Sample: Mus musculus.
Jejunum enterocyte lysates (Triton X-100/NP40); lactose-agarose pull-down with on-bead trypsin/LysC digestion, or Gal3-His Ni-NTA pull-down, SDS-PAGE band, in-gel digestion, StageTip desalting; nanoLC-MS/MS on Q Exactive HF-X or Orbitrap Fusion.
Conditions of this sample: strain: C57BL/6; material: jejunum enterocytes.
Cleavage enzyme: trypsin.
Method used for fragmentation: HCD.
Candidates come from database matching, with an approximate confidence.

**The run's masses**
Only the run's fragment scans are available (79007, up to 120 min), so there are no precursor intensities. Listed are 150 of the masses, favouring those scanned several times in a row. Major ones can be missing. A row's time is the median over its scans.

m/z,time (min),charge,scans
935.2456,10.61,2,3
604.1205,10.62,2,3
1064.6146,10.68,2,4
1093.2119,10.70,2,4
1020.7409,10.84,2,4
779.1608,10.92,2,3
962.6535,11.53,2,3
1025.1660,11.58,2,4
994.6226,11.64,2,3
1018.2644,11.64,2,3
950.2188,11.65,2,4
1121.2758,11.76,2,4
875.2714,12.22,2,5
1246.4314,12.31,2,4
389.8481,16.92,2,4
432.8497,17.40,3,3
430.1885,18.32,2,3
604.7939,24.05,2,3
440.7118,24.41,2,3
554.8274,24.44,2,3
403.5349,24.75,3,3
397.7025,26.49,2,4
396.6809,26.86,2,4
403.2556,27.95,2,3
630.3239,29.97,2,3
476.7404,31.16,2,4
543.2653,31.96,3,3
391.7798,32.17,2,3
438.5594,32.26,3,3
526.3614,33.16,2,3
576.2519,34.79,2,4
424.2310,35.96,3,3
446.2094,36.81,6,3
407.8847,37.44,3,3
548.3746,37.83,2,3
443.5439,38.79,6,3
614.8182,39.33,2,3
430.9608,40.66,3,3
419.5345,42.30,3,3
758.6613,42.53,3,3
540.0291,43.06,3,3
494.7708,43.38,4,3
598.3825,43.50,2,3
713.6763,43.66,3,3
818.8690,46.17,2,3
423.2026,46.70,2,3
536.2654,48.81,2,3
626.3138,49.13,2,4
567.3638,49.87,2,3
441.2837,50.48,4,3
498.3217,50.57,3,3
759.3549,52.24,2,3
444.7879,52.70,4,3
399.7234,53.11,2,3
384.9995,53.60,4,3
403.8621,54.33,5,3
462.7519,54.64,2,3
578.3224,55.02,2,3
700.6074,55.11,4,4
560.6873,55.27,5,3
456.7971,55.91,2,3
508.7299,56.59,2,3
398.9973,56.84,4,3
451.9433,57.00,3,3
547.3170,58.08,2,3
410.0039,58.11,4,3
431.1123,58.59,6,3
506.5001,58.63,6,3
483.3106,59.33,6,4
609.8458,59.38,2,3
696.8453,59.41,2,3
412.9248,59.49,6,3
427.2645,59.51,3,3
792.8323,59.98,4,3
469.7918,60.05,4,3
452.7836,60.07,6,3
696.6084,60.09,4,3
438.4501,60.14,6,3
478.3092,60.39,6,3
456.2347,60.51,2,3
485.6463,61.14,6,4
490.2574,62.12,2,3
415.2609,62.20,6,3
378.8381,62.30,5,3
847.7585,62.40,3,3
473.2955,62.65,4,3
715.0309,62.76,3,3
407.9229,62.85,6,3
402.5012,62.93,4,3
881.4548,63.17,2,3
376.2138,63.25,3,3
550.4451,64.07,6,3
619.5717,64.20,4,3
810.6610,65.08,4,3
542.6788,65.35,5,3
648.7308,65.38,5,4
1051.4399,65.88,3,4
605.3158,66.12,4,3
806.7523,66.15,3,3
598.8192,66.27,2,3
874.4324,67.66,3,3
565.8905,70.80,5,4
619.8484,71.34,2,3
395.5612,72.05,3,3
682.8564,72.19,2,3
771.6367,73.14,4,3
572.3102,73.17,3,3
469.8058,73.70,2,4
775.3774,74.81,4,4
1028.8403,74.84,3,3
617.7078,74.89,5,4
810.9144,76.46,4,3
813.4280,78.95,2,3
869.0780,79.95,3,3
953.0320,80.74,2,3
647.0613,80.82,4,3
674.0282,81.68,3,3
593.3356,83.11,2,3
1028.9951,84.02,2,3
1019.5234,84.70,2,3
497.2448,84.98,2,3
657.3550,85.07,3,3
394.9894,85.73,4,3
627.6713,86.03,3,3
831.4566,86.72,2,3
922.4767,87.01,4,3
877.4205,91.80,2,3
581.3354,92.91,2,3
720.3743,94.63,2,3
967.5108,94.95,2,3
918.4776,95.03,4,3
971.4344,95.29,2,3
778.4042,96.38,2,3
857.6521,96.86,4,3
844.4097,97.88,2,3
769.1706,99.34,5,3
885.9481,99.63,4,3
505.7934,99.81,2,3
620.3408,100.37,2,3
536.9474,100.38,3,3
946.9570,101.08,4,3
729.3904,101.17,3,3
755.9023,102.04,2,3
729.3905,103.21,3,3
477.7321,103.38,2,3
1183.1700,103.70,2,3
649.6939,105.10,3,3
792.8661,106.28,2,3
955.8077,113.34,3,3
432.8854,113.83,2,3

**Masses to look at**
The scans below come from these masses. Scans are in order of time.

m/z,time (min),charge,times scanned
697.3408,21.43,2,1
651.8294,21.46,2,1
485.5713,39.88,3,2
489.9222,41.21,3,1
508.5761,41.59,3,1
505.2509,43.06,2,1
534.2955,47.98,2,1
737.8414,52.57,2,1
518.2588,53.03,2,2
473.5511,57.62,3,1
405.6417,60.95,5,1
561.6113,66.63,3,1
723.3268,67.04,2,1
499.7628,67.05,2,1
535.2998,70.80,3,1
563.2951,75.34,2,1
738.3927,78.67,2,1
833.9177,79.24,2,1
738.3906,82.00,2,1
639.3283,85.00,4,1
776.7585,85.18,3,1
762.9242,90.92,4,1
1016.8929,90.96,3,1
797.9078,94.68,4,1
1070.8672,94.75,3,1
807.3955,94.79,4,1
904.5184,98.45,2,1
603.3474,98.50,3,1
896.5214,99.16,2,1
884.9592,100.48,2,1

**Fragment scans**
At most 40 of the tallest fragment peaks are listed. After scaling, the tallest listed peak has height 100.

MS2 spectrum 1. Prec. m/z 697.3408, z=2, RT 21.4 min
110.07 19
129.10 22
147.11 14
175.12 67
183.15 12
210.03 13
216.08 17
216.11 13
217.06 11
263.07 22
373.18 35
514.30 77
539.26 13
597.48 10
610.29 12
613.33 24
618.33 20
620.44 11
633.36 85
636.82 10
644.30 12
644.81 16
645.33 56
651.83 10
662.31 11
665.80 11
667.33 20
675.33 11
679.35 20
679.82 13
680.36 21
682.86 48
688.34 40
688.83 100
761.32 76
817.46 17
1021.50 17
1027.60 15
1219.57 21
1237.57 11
Sequences that fit:
* RTDLC[+57.0215]DHALHR | fairly confident
Assigned peaks:
- 110.07: immonium H
- 175.12: y1
- 373.18: b3
- 610.29: b10²⁺
- 633.36: y5
- 688.34: p-H2O²⁺
- 688.83: p-NH3²⁺
- 761.32: b6
- 1021.50: y8
- 1219.57: b10
- 1237.57: y10

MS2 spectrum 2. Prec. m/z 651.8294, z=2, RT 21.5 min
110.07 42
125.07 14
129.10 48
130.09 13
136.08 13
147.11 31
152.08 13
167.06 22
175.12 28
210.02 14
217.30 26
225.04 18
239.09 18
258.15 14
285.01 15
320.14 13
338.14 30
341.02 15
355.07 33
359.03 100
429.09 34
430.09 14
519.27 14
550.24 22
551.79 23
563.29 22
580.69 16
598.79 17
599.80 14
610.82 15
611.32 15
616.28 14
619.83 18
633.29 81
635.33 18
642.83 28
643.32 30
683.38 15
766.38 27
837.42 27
Sequences that fit:
* EAHKAPVFM[+15.9949]EK | confident
Assigned peaks:
- 110.07: immonium H
- 129.10: y1-H2O
- 130.09: y1-NH3
- 147.11: y1
- 258.15: y2-H2O
- 320.14: b3-H2O
- 338.14: b3
- 519.27: b5-H2O
- 551.79: y9²⁺
- 619.83: p-CH4SO²⁺
- 642.83: p-H2O²⁺
- 643.32: p-NH3²⁺
- 766.38: y6
- 837.42: y7

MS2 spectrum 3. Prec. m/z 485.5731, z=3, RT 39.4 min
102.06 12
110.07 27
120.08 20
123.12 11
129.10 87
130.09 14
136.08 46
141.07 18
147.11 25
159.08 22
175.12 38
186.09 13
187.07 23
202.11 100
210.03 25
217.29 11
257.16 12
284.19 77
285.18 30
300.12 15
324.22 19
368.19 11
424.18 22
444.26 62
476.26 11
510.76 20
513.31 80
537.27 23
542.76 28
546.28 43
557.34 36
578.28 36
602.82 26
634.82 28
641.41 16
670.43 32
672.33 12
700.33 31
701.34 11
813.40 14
Sequences that fit:
* GELASYDM[+15.9949]QLRR | fairly confident
Assigned peaks:
- 102.06: immonium E
- 136.08: immonium Y
- 159.08: a2
- 175.12: y1
- 187.07: b2
- 510.76: y8-CH4SO²⁺
- 542.76: y8²⁺
- 546.28: y9-CH4SO²⁺
- 578.28: y9²⁺
- 602.82: y10-CH4SO²⁺
- 634.82: y10²⁺

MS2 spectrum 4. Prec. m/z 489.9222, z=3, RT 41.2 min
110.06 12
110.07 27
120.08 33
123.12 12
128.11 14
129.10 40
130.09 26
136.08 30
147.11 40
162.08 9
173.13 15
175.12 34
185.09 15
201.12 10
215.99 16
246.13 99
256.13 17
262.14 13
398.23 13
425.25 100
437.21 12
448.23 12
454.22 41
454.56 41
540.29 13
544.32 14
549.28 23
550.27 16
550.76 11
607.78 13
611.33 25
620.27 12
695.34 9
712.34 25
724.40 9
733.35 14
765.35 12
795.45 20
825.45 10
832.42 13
Sequences that fit:
* APHLHSLYTLC[+57.0215]R | fairly confident
Assigned peaks:
- 110.07: immonium H
- 136.08: immonium Y
- 175.12: y1
- 448.23: y3
- 549.28: y4
- 712.34: y5

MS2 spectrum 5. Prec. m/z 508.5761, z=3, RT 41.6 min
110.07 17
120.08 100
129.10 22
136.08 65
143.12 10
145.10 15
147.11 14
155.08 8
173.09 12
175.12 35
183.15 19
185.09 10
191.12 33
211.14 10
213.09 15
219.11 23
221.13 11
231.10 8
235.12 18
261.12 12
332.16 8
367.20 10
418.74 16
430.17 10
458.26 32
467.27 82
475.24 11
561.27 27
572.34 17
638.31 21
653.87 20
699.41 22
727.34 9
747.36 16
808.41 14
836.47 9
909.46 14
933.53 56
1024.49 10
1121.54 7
Sequences that fit:
* ATETPDTGLYYHR | confident
Assigned peaks:
- 110.07: immonium H
- 136.08: immonium Y
- 145.10: a2
- 155.08: b2-H2O
- 173.09: b2
- 175.12: y1
- 475.24: y3
- 561.27: y9²⁺
- 638.31: y4
- 808.41: y6
- 909.46: y7
- 1024.49: y8
- 1121.54: y9

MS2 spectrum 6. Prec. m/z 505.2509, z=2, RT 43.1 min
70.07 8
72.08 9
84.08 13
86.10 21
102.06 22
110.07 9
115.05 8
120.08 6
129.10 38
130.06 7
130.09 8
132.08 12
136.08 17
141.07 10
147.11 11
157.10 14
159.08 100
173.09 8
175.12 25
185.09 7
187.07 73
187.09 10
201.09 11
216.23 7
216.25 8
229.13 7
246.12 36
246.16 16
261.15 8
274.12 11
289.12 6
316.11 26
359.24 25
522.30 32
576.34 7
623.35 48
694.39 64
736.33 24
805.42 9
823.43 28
Sequences that fit:
* DAEATYLAR | confident
Assigned peaks:
- 86.10: immonium L/I
- 102.06: immonium E
- 136.08: immonium Y
- 159.08: a2
- 173.09: AT internal
- 175.12: y1
- 187.07: b2
- 201.09: AE internal
- 229.13: y2-NH3
- 246.16: y2
- 316.11: b3
- 359.24: y3
- 522.30: y4
- 623.35: y5
- 694.39: y6
- 805.42: y7-H2O
- 823.43: y7

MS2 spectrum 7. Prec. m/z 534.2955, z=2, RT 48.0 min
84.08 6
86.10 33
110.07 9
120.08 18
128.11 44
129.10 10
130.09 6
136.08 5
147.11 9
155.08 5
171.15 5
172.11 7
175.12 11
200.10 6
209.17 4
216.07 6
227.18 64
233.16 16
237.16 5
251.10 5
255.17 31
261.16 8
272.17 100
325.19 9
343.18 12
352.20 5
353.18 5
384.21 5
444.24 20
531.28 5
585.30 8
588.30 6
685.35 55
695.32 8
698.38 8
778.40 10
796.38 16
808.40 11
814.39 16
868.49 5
Sequences that fit:
* QAGLLTPDPR | confident
Assigned peaks:
- 86.10: immonium L/I
- 172.11: a2
- 175.12: y1
- 200.10: b2
- 272.17: y2
- 352.20: b4-H2O
- 353.18: b4-NH3
- 585.30: y5
- 698.38: y6
- 778.40: b8-H2O
- 868.49: y8

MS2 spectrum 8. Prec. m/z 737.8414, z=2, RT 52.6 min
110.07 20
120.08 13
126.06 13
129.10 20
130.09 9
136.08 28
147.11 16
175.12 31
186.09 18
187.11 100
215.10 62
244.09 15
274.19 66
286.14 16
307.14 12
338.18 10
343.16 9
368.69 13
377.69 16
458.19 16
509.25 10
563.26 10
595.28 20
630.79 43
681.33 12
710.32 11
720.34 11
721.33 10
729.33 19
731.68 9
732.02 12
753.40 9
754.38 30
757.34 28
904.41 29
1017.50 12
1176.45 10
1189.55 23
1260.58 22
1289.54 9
Sequences that fit:
* DVAGDIFH[+57.0215]QQC[+57.0215]K | leaning
Assigned peaks:
- 110.07: immonium H
- 120.08: immonium F
- 129.10: y1-H2O
- 130.09: y1-NH3
- 147.11: y1
- 187.11: a2
- 215.10: b2
- 244.09: AGD internal
- 286.14: b3
- 307.14: y2
- 343.16: b4
- 458.19: b5
- 509.25: y7²⁺
- 563.26: y4
- 595.28: y9²⁺
- 630.79: y10²⁺
- 729.33: p-NH3²⁺
- 757.34: y5
- 904.41: y6
- 1017.50: y7
- 1189.55: y9
- 1260.58: y10

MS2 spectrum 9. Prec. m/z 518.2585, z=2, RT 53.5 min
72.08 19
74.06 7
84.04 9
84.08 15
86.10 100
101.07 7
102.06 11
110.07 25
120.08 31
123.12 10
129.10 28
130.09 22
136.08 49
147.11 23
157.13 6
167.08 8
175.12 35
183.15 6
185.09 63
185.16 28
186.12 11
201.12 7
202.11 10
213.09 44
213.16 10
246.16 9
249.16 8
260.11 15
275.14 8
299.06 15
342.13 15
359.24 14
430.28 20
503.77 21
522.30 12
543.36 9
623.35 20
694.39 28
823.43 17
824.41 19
Relative to scan 6, the neutral mass is about 26.02 Da heavier. Recurring here: scan 6's y1, y2, y3, y4, y5, y6 and y7. Shifted by that mass: scan 6's b2 to 213.09, b3 to 342.13.
Sequences that fit:
* [+26.0157]-DAEATYLAR | fairly confident
Assigned peaks:
- 74.06: immonium T
- 84.04: immonium E-H2O
- 86.10: immonium L/I
- 102.06: immonium E
- 136.08: immonium Y
- 175.12: y1
- 185.09: a2
- 213.09: b2
- 246.16: y2
- 342.13: b3
- 359.24: y3
- 522.30: y4
- 623.35: y5
- 694.39: y6
- 823.43: y7

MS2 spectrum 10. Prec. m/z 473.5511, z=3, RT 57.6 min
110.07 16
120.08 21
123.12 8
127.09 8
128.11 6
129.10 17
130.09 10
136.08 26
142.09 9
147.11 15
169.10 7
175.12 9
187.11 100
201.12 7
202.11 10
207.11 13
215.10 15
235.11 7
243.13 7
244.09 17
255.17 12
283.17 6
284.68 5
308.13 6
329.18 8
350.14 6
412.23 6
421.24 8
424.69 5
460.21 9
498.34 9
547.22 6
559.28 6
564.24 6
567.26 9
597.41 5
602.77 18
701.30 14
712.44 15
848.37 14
Sequences that fit:
* DVAGDIFHQQ[+0.9840]C[+57.0215]K | leaning
* DVAGDIFHQ[+0.9840]QC[+57.0215]K | doubtful
Assigned peaks for the first candidate:
- 110.07: immonium H
- 120.08: immonium F
- 129.10: y1-H2O
- 130.09: y1-NH3
- 147.11: y1
- 187.11: a2
- 215.10: b2
- 244.09: AGD internal
- 424.69: y6²⁺
- 547.22: y4-NH3
- 564.24: y4
- 567.26: y9²⁺
- 602.77: y10²⁺
- 701.30: y5
- 848.37: y6

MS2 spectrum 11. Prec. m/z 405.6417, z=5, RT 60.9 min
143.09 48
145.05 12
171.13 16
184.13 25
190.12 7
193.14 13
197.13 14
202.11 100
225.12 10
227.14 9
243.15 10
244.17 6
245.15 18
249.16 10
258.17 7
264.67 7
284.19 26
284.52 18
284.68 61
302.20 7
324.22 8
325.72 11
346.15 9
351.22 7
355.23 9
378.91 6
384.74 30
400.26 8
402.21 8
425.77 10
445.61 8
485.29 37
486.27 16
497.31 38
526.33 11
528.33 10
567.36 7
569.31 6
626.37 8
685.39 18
Sequences that fit: unknown

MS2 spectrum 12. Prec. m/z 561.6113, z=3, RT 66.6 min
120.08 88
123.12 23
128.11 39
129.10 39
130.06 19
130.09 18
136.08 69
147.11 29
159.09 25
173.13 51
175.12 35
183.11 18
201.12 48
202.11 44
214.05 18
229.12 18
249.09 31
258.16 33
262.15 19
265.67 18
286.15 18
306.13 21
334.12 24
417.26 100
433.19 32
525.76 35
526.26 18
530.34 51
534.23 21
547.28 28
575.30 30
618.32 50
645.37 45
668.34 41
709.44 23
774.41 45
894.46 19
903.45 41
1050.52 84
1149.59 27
Sequences that fit:
* VTM[+15.9949]WVFEEDIGGRK | confident
Assigned peaks:
- 120.08: immonium F
- 129.10: y1-H2O
- 130.09: y1-NH3
- 147.11: y1
- 159.09: immonium W
- 173.13: a2
- 183.11: b2-H2O
- 201.12: b2
- 229.12: DI internal
- 249.09: TM[+15.9949] internal
- 258.16: WV-CO internal
- 265.67: y5²⁺
- 286.15: WV internal
- 306.13: M[+15.9949]W-CO internal
- 334.12: M[+15.9949]W internal
- 417.26: y4
- 433.19: M[+15.9949]WV internal
- 525.76: y9²⁺
- 530.34: y5
- 534.23: b4
- 575.30: y10²⁺
- 645.37: y6
- 668.34: y11²⁺
- 774.41: y7
- 903.45: y8
- 1050.52: y9
- 1149.59: y10

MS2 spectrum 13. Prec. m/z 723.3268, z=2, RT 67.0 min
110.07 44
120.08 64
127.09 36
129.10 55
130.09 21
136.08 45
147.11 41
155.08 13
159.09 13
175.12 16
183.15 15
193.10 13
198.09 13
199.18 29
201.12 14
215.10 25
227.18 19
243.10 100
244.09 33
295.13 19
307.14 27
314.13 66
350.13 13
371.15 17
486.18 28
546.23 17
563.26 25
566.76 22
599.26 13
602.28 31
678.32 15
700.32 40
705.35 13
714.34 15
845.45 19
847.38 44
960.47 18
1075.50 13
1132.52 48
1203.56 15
Sequences that fit:
* [+27.9949]-DVAGDIFHQQC[+57.0215]K | fairly confident
Assigned peaks:
- 110.07: immonium H
- 120.08: immonium F
- 129.10: y1-H2O
- 130.09: y1-NH3
- 147.11: y1
- 215.10: a2
- 243.10: b2
- 244.09: AGD internal
- 307.14: y2
- 314.13: b3
- 371.15: b4
- 486.18: b5
- 546.23: y4-NH3
- 563.26: y4
- 566.76: y9²⁺
- 599.26: b6
- 602.28: y10²⁺
- 700.32: y5
- 847.38: y6
- 960.47: y7
- 1075.50: y8
- 1132.52: y9
- 1203.56: y10

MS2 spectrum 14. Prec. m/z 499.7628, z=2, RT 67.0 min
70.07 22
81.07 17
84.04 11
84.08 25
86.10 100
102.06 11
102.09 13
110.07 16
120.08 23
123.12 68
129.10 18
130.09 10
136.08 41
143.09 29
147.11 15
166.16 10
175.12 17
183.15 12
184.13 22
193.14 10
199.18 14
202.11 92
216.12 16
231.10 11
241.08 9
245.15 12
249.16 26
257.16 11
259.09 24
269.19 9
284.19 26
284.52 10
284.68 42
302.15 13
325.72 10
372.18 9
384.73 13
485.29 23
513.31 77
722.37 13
Sequences that fit:
* LYFEELGK | fairly confident
Assigned peaks:
- 84.04: immonium E-H2O
- 84.08: immonium K-NH3
- 86.10: immonium L/I
- 102.06: immonium E
- 120.08: immonium F
- 129.10: y1-H2O
- 130.09: y1-NH3
- 136.08: immonium Y
- 147.11: y1
- 249.16: a2
- 372.18: EEL internal
- 722.37: y6

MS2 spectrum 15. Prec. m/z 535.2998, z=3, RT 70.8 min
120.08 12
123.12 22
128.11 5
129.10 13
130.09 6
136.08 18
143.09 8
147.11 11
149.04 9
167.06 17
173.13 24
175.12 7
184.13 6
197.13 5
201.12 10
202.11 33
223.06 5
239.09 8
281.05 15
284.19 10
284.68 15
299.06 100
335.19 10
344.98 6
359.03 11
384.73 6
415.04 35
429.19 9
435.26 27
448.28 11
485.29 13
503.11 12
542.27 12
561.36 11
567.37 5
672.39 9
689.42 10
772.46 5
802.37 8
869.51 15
Sequences that fit:
* YQHLPYIQIISTK | confident
Assigned peaks:
- 129.10: y1-H2O
- 130.09: y1-NH3
- 136.08: immonium Y
- 147.11: y1
- 335.19: y3
- 429.19: b3
- 448.28: y4
- 542.27: b4
- 561.36: y5
- 672.39: y6-NH3
- 689.42: y6

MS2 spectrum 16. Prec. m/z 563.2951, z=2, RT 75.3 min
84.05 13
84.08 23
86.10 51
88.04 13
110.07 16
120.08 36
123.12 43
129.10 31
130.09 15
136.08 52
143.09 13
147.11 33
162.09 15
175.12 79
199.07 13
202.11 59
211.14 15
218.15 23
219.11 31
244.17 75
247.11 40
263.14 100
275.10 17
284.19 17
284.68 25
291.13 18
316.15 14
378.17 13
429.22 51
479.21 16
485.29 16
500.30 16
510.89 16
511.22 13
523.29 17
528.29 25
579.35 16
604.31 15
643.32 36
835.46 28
Sequences that fit:
* [+26.0157]-TYSVEYLPK | fairly confident
Assigned peaks:
- 84.05: immonium E-H2O
- 84.08: immonium K-NH3
- 86.10: immonium L/I
- 129.10: y1-H2O
- 130.09: y1-NH3
- 136.08: immonium Y
- 147.11: y1
- 244.17: y2
- 263.14: a2
- 291.13: b2
- 316.15: SVE internal
- 378.17: b3
- 479.21: YSVE internal
- 835.46: y7

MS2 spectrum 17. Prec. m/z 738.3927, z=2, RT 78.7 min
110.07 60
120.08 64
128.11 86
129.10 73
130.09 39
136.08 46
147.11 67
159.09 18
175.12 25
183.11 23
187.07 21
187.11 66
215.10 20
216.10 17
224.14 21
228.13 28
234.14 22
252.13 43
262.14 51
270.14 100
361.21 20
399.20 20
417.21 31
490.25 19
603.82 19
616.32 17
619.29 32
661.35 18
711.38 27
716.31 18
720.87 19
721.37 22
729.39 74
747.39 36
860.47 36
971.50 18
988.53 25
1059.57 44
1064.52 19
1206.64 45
Sequences that fit:
* [+42.0106]-LNFAQLKEEVDK | leaning
Assigned peaks:
- 120.08: immonium F
- 128.11: a1
- 129.10: y1-H2O
- 130.09: y1-NH3
- 147.11: y1
- 187.11: VD-CO internal
- 215.10: VD internal
- 252.13: b2-H2O
- 262.14: y2
- 270.14: b2
- 361.21: y3
- 399.20: b3-H2O
- 417.21: b3
- 490.25: y4
- 603.82: y10²⁺
- 619.29: y5
- 711.38: b6-H2O
- 729.39: b6
- 747.39: y6
- 860.47: y7
- 971.50: y8-NH3
- 988.53: y8
- 1059.57: y9
- 1206.64: y10

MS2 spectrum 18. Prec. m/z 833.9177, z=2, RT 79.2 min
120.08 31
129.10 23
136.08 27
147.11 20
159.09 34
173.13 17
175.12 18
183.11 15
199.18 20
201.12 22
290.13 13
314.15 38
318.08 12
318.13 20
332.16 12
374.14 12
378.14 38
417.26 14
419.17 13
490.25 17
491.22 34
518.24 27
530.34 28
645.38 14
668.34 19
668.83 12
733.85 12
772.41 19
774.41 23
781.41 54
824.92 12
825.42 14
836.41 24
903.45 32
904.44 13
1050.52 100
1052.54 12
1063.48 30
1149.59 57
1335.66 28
Compared with scan 12, the neutral mass is about 15.99 Da lighter. The peaks in common include that scan's y1, y4, y5, y7, y8, y9, y10 and y11²⁺. Moved by the same mass: scan 12's b4 to 518.24.
Sequences that fit:
* VTMWVFEEDIGGRK | confident
Assigned peaks:
- 120.08: immonium F
- 129.10: y1-H2O
- 147.11: y1
- 159.09: immonium W
- 173.13: a2
- 183.11: b2-H2O
- 201.12: b2
- 290.13: MW-CO internal
- 314.15: b3-H2O
- 318.13: MW internal
- 332.16: b3
- 417.26: y4
- 419.17: TMW internal
- 490.25: a4
- 518.24: b4
- 530.34: y5
- 668.34: y11²⁺
- 733.85: y12²⁺
- 774.41: y7
- 903.45: y8
- 1050.52: y9
- 1149.59: y10
- 1335.66: y11

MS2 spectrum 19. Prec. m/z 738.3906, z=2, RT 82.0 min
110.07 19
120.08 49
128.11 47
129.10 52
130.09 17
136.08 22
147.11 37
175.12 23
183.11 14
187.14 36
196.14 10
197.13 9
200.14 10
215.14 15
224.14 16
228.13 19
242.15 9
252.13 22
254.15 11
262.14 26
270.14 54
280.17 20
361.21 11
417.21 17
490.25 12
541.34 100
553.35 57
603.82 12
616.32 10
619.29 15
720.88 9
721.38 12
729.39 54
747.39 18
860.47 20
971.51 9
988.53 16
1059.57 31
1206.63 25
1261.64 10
Sequences that fit:
* [+42.0106]-LNFAQLKEEVDK | fairly confident
Assigned peaks:
- 120.08: immonium F
- 128.11: a1
- 129.10: y1-H2O
- 130.09: y1-NH3
- 147.11: y1
- 242.15: a2
- 252.13: b2-H2O
- 262.14: y2
- 270.14: b2
- 361.21: y3
- 417.21: b3
- 490.25: y4
- 603.82: y10²⁺
- 619.29: y5
- 729.39: b6
- 747.39: y6
- 860.47: y7
- 971.51: y8-NH3
- 988.53: y8
- 1059.57: y9
- 1206.63: y10

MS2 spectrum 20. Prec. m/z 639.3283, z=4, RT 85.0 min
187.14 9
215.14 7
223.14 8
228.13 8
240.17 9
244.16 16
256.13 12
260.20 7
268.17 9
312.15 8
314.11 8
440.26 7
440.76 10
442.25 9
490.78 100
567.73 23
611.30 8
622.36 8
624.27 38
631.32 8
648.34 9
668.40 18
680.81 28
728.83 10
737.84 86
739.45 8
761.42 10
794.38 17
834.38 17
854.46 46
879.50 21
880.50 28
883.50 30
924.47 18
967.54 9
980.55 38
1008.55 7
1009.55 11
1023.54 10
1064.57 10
Sequences that fit:
* HTQHREDDDLLNLIDAPDVLPK | fairly confident
Assigned peaks:
- 244.16: y2
- 312.15: PDV internal
- 567.73: b9²⁺
- 624.27: b10²⁺
- 668.40: y6
- 680.81: b11²⁺
- 728.83: b12-H2O²⁺
- 737.84: b12²⁺
- 794.38: b13²⁺
- 854.46: y8
- 967.54: y9

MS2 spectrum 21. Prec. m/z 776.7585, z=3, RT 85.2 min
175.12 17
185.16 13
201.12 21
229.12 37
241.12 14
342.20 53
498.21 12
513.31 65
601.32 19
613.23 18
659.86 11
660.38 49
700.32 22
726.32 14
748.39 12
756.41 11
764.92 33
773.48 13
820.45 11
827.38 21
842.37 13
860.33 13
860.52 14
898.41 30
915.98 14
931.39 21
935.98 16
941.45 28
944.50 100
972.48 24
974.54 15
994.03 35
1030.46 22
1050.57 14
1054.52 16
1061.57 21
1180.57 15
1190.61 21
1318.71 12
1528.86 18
Sequences that fit:
* LDLVGSSQPIKESNSLFPAGIR | confident
Assigned peaks:
- 175.12: y1
- 201.12: a2
- 229.12: b2
- 342.20: b3
- 513.31: y5
- 659.86: y12²⁺
- 660.38: y6
- 756.41: y14-NH3²⁺
- 764.92: y14²⁺
- 820.45: y15-NH3²⁺
- 915.98: y17²⁺
- 935.98: y18-NH3²⁺
- 944.50: y18²⁺
- 974.54: y9
- 994.03: y19²⁺
- 1050.57: y20²⁺
- 1061.57: y10
- 1190.61: y11
- 1318.71: y12
- 1528.86: y14

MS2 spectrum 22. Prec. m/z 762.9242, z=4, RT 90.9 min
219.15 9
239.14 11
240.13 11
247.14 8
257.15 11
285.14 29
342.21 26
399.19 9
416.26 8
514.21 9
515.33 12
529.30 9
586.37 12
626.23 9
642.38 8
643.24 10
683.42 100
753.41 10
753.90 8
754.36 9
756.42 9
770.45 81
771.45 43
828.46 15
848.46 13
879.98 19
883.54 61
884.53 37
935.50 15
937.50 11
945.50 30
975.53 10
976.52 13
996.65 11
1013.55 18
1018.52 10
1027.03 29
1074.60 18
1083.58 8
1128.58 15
Sequences that fit:
* FVEKPQVFVSNKINAGMYILSPAVLQR | confident
Assigned peaks:
- 219.15: a2
- 247.14: b2
- 342.21: y6²⁺
- 416.26: y3
- 515.33: y4
- 586.37: y5
- 683.42: y6
- 770.45: y7
- 828.46: b7
- 879.98: b16²⁺
- 883.54: y8
- 945.50: b17²⁺
- 975.53: b8
- 1018.52: b18-NH3²⁺
- 1027.03: b18²⁺
- 1074.60: b9
- 1083.58: b19²⁺

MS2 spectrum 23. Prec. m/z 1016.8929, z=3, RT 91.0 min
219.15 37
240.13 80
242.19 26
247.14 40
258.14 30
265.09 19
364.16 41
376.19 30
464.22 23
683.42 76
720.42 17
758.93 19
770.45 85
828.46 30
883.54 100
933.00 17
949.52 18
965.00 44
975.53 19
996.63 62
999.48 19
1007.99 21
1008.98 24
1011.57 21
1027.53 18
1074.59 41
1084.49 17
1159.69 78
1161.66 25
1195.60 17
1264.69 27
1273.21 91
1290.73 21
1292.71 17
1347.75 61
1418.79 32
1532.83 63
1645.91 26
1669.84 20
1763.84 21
The same neutral mass as scan 22, at another charge and at about the same time. Shared peaks include that scan's b2, b7, b8, b9, y6, y7 and y8.
Sequences that fit:
* FVEKPQVFVSNKINAGMYILSPAVLQR | confident
Assigned peaks:
- 219.15: a2
- 240.13: EK-H2O internal
- 242.19: KI internal
- 247.14: b2
- 258.14: EK internal
- 376.19: b3
- 683.42: y6
- 758.93: b13²⁺
- 770.45: y7
- 828.46: b7
- 883.54: y8
- 975.53: b8
- 996.63: y9
- 1074.59: b9
- 1159.69: y10
- 1264.69: y23-NH3²⁺
- 1273.21: y23²⁺
- 1290.73: y11
- 1347.75: y12
- 1418.79: y13
- 1532.83: y14
- 1645.91: y15

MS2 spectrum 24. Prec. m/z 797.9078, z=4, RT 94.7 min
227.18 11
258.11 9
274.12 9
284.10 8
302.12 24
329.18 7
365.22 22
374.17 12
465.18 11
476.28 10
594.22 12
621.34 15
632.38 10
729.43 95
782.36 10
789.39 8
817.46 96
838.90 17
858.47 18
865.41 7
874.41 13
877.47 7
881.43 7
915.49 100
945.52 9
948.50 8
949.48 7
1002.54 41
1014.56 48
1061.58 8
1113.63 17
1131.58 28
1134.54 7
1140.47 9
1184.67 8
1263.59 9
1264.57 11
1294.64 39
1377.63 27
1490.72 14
Sequences that fit:
* ILTVEDHYYEGGIGEAVSAAVVGEPGVTVTR | confident
Assigned peaks:
- 227.18: b2
- 258.11: GEA internal
- 329.18: AVSA internal
- 365.22: y7²⁺
- 476.28: y4
- 632.38: y6
- 729.43: y7
- 838.90: b15²⁺
- 858.47: y8
- 865.41: b16-H2O²⁺
- 874.41: b16²⁺
- 915.49: y9
- 1014.56: y10
- 1113.63: y11
- 1134.54: b9
- 1184.67: y12
- 1263.59: b10
- 1377.63: b12
- 1490.72: b13

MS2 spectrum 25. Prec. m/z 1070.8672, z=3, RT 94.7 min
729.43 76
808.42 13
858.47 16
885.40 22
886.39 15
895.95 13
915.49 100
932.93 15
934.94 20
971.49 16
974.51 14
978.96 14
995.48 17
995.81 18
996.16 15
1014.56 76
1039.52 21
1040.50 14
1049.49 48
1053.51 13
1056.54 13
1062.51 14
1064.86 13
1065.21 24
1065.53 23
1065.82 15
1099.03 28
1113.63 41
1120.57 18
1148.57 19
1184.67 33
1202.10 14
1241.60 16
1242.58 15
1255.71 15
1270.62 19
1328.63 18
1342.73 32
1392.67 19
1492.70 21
Compared with scan 24, the neutral mass is about 21.98 Da heavier. Recurring here: scan 24's y7, y8, y9, y10, y11 and y12. Shifted by that mass, divided by the ion's charge: scan 24's b16²⁺ to 885.40.
Sequences that fit:
* ILTVEDHYYEGGIGEAVSAAVVGEPGVTVTR plus a sodium ion in place of a proton (+21.982 Da), site not determined | fairly confident
Assigned peaks:
- 729.43: y7
- 808.42: b7
- 858.47: y8
- 885.40: b16²⁺
- 915.49: y9
- 934.94: b17²⁺
- 971.49: b8
- 974.51: y21²⁺
- 995.48: y29³⁺
- 1014.56: y10
- 1049.49: b20²⁺
- 1064.86: p-H2O³⁺
- 1065.21: p-NH3³⁺
- 1099.03: b21²⁺
- 1113.63: y11
- 1120.57: y23²⁺
- 1148.57: b22²⁺
- 1184.67: y12
- 1202.10: y24²⁺
- 1241.60: b24²⁺
- 1255.71: y13
- 1270.62: y25²⁺
- 1342.73: y14
- 1392.67: y27²⁺

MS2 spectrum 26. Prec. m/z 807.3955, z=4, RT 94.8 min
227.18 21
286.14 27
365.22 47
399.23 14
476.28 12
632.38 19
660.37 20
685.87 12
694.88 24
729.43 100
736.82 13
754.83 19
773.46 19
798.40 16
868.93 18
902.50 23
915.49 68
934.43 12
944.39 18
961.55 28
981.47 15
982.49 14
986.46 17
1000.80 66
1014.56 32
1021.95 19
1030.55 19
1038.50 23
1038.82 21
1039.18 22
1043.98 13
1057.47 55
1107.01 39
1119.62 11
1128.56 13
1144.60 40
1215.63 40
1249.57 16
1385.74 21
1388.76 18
Sequences that fit:
* ILTVEDHYYEGGIGEAVSAAVVGEPGVTVTR + a calcium ion in place of two protons (+37.947 Da) (site open) | tentative
Assigned peaks:
- 227.18: b2
- 286.14: VGE internal
- 365.22: y7²⁺
- 476.28: y4
- 632.38: y6
- 729.43: y7
- 868.93: y18²⁺
- 915.49: y9
- 982.49: y21²⁺
- 1000.80: y29³⁺
- 1014.56: y10
- 1021.95: b19²⁺
- 1038.50: y30³⁺
- 1057.47: b20²⁺
- 1107.01: b21²⁺
- 1249.57: b24²⁺

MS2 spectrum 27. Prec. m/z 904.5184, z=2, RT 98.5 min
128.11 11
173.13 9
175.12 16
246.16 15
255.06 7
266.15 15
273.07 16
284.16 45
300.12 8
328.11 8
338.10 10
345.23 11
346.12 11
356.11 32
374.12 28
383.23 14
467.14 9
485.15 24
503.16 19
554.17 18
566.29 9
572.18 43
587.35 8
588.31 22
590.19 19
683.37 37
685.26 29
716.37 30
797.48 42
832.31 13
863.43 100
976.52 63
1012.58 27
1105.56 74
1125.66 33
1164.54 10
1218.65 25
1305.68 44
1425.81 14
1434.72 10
Sequences that fit:
* [+42.0106]-LQVSNVLSQPLAQAAVK | tentative
Assigned peaks:
- 128.11: a1
- 266.15: b2-H2O
- 284.16: b2
- 383.23: b3
- 566.29: b5-H2O
- 587.35: y6
- 683.37: b6
- 797.48: y8
- 1012.58: y10
- 1125.66: y11
- 1425.81: y14

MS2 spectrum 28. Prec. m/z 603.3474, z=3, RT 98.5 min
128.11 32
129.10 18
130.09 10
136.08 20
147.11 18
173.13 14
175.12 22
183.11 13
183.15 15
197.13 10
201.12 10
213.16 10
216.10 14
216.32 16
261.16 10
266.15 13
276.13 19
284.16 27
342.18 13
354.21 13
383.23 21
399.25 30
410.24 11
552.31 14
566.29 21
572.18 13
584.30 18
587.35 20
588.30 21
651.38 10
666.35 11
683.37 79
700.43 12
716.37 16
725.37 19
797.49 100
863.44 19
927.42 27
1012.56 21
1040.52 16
Sequences that fit:
* [+42.0106]-LQVSNVLSQPLAQAAVK | fairly confident
Assigned peaks:
- 128.11: a1
- 129.10: y1-H2O
- 130.09: y1-NH3
- 147.11: y1
- 173.13: LS-CO internal
- 183.11: LS-H2O internal
- 201.12: LS internal
- 213.16: VL internal
- 216.10: SQ internal
- 266.15: b2-H2O
- 284.16: b2
- 342.18: AQAA internal
- 383.23: b3
- 399.25: y8²⁺
- 410.24: QPLA internal
- 552.31: PLAQAA internal
- 566.29: b5-H2O
- 584.30: b5
- 587.35: y6
- 666.35: b6-NH3
- 683.37: b6
- 700.43: y7
- 797.49: y8

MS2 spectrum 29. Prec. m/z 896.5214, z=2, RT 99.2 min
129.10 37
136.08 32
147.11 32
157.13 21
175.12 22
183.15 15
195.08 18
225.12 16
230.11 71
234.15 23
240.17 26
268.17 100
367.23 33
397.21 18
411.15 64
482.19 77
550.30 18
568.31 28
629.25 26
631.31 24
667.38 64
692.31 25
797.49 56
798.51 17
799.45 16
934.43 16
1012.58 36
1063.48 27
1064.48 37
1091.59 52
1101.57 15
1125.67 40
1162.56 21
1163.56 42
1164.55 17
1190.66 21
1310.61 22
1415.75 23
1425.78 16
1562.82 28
Sequences that fit:
* [+26.0157]-LQVSNVLSQPLAQAAVK | tentative
Assigned peaks:
- 129.10: y1-H2O
- 147.11: y1
- 240.17: a2
- 268.17: b2
- 367.23: b3
- 550.30: b5-H2O
- 568.31: b5
- 667.38: b6
- 797.49: y8
- 1012.58: y10
- 1125.67: y11

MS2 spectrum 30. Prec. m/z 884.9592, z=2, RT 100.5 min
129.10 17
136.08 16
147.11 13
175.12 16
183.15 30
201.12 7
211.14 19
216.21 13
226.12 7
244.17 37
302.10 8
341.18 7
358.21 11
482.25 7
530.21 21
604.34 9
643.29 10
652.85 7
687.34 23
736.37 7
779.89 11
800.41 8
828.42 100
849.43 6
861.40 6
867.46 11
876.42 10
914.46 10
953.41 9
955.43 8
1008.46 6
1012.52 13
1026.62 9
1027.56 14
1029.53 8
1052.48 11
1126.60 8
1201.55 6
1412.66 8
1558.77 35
Sequences that fit:
* LPPDC[+57.0215]C[+57.0215]PLLVFVNPK | confident
Assigned peaks:
- 129.10: y1-H2O
- 147.11: y1
- 183.15: a2
- 211.14: b2
- 244.17: y2
- 341.18: y3-NH3
- 358.21: y3
- 604.34: y5
- 779.89: y13²⁺
- 828.42: y14²⁺
- 953.41: b8
- 1026.62: y9
- 1558.77: y13

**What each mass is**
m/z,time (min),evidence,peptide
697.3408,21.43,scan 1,RTDLC[+57.0215]DHALHR
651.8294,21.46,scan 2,EAHKAPVFM[+15.9949]EK
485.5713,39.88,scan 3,GELASYDM[+15.9949]QLRR
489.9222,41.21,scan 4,APHLHSLYTLC[+57.0215]R
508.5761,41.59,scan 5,ATETPDTGLYYHR
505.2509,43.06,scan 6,DAEATYLAR
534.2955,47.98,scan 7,QAGLLTPDPR
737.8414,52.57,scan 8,DVAGDIFH[+57.0215]QQC[+57.0215]K (uncertain)
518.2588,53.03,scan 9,[+26.0157]-DAEATYLAR
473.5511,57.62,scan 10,DVAGDIFHQQ[+0.9840]C[+57.0215]K (site uncertain)
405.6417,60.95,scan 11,unknown
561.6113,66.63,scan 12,VTM[+15.9949]WVFEEDIGGRK
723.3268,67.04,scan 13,[+27.9949]-DVAGDIFHQQC[+57.0215]K
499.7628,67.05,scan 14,LYFEELGK
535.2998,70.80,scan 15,YQHLPYIQIISTK
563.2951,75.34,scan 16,[+26.0157]-TYSVEYLPK
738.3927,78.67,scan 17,[+42.0106]-LNFAQLKEEVDK (uncertain)
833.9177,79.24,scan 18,VTMWVFEEDIGGRK
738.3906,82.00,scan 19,[+42.0106]-LNFAQLKEEVDK
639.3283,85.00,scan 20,HTQHREDDDLLNLIDAPDVLPK
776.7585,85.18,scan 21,LDLVGSSQPIKESNSLFPAGIR
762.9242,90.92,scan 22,FVEKPQVFVSNKINAGMYILSPAVLQR
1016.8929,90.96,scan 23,FVEKPQVFVSNKINAGMYILSPAVLQR
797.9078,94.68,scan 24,ILTVEDHYYEGGIGEAVSAAVVGEPGVTVTR
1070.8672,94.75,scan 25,"ILTVEDHYYEGGIGEAVSAAVVGEPGVTVTR and a sodium ion in place of a proton (+21.982 Da), position not fixed by the fragments"
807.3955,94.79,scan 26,ILTVEDHYYEGGIGEAVSAAVVGEPGVTVTR with a calcium ion in place of two protons (+37.947 Da); the site is not settled (only a guess)
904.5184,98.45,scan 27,[+42.0106]-LQVSNVLSQPLAQAAVK (only a guess)
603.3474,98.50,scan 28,[+42.0106]-LQVSNVLSQPLAQAAVK
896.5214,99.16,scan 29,[+26.0157]-LQVSNVLSQPLAQAAVK (only a guess)
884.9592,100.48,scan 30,LPPDC[+57.0215]C[+57.0215]PLLVFVNPK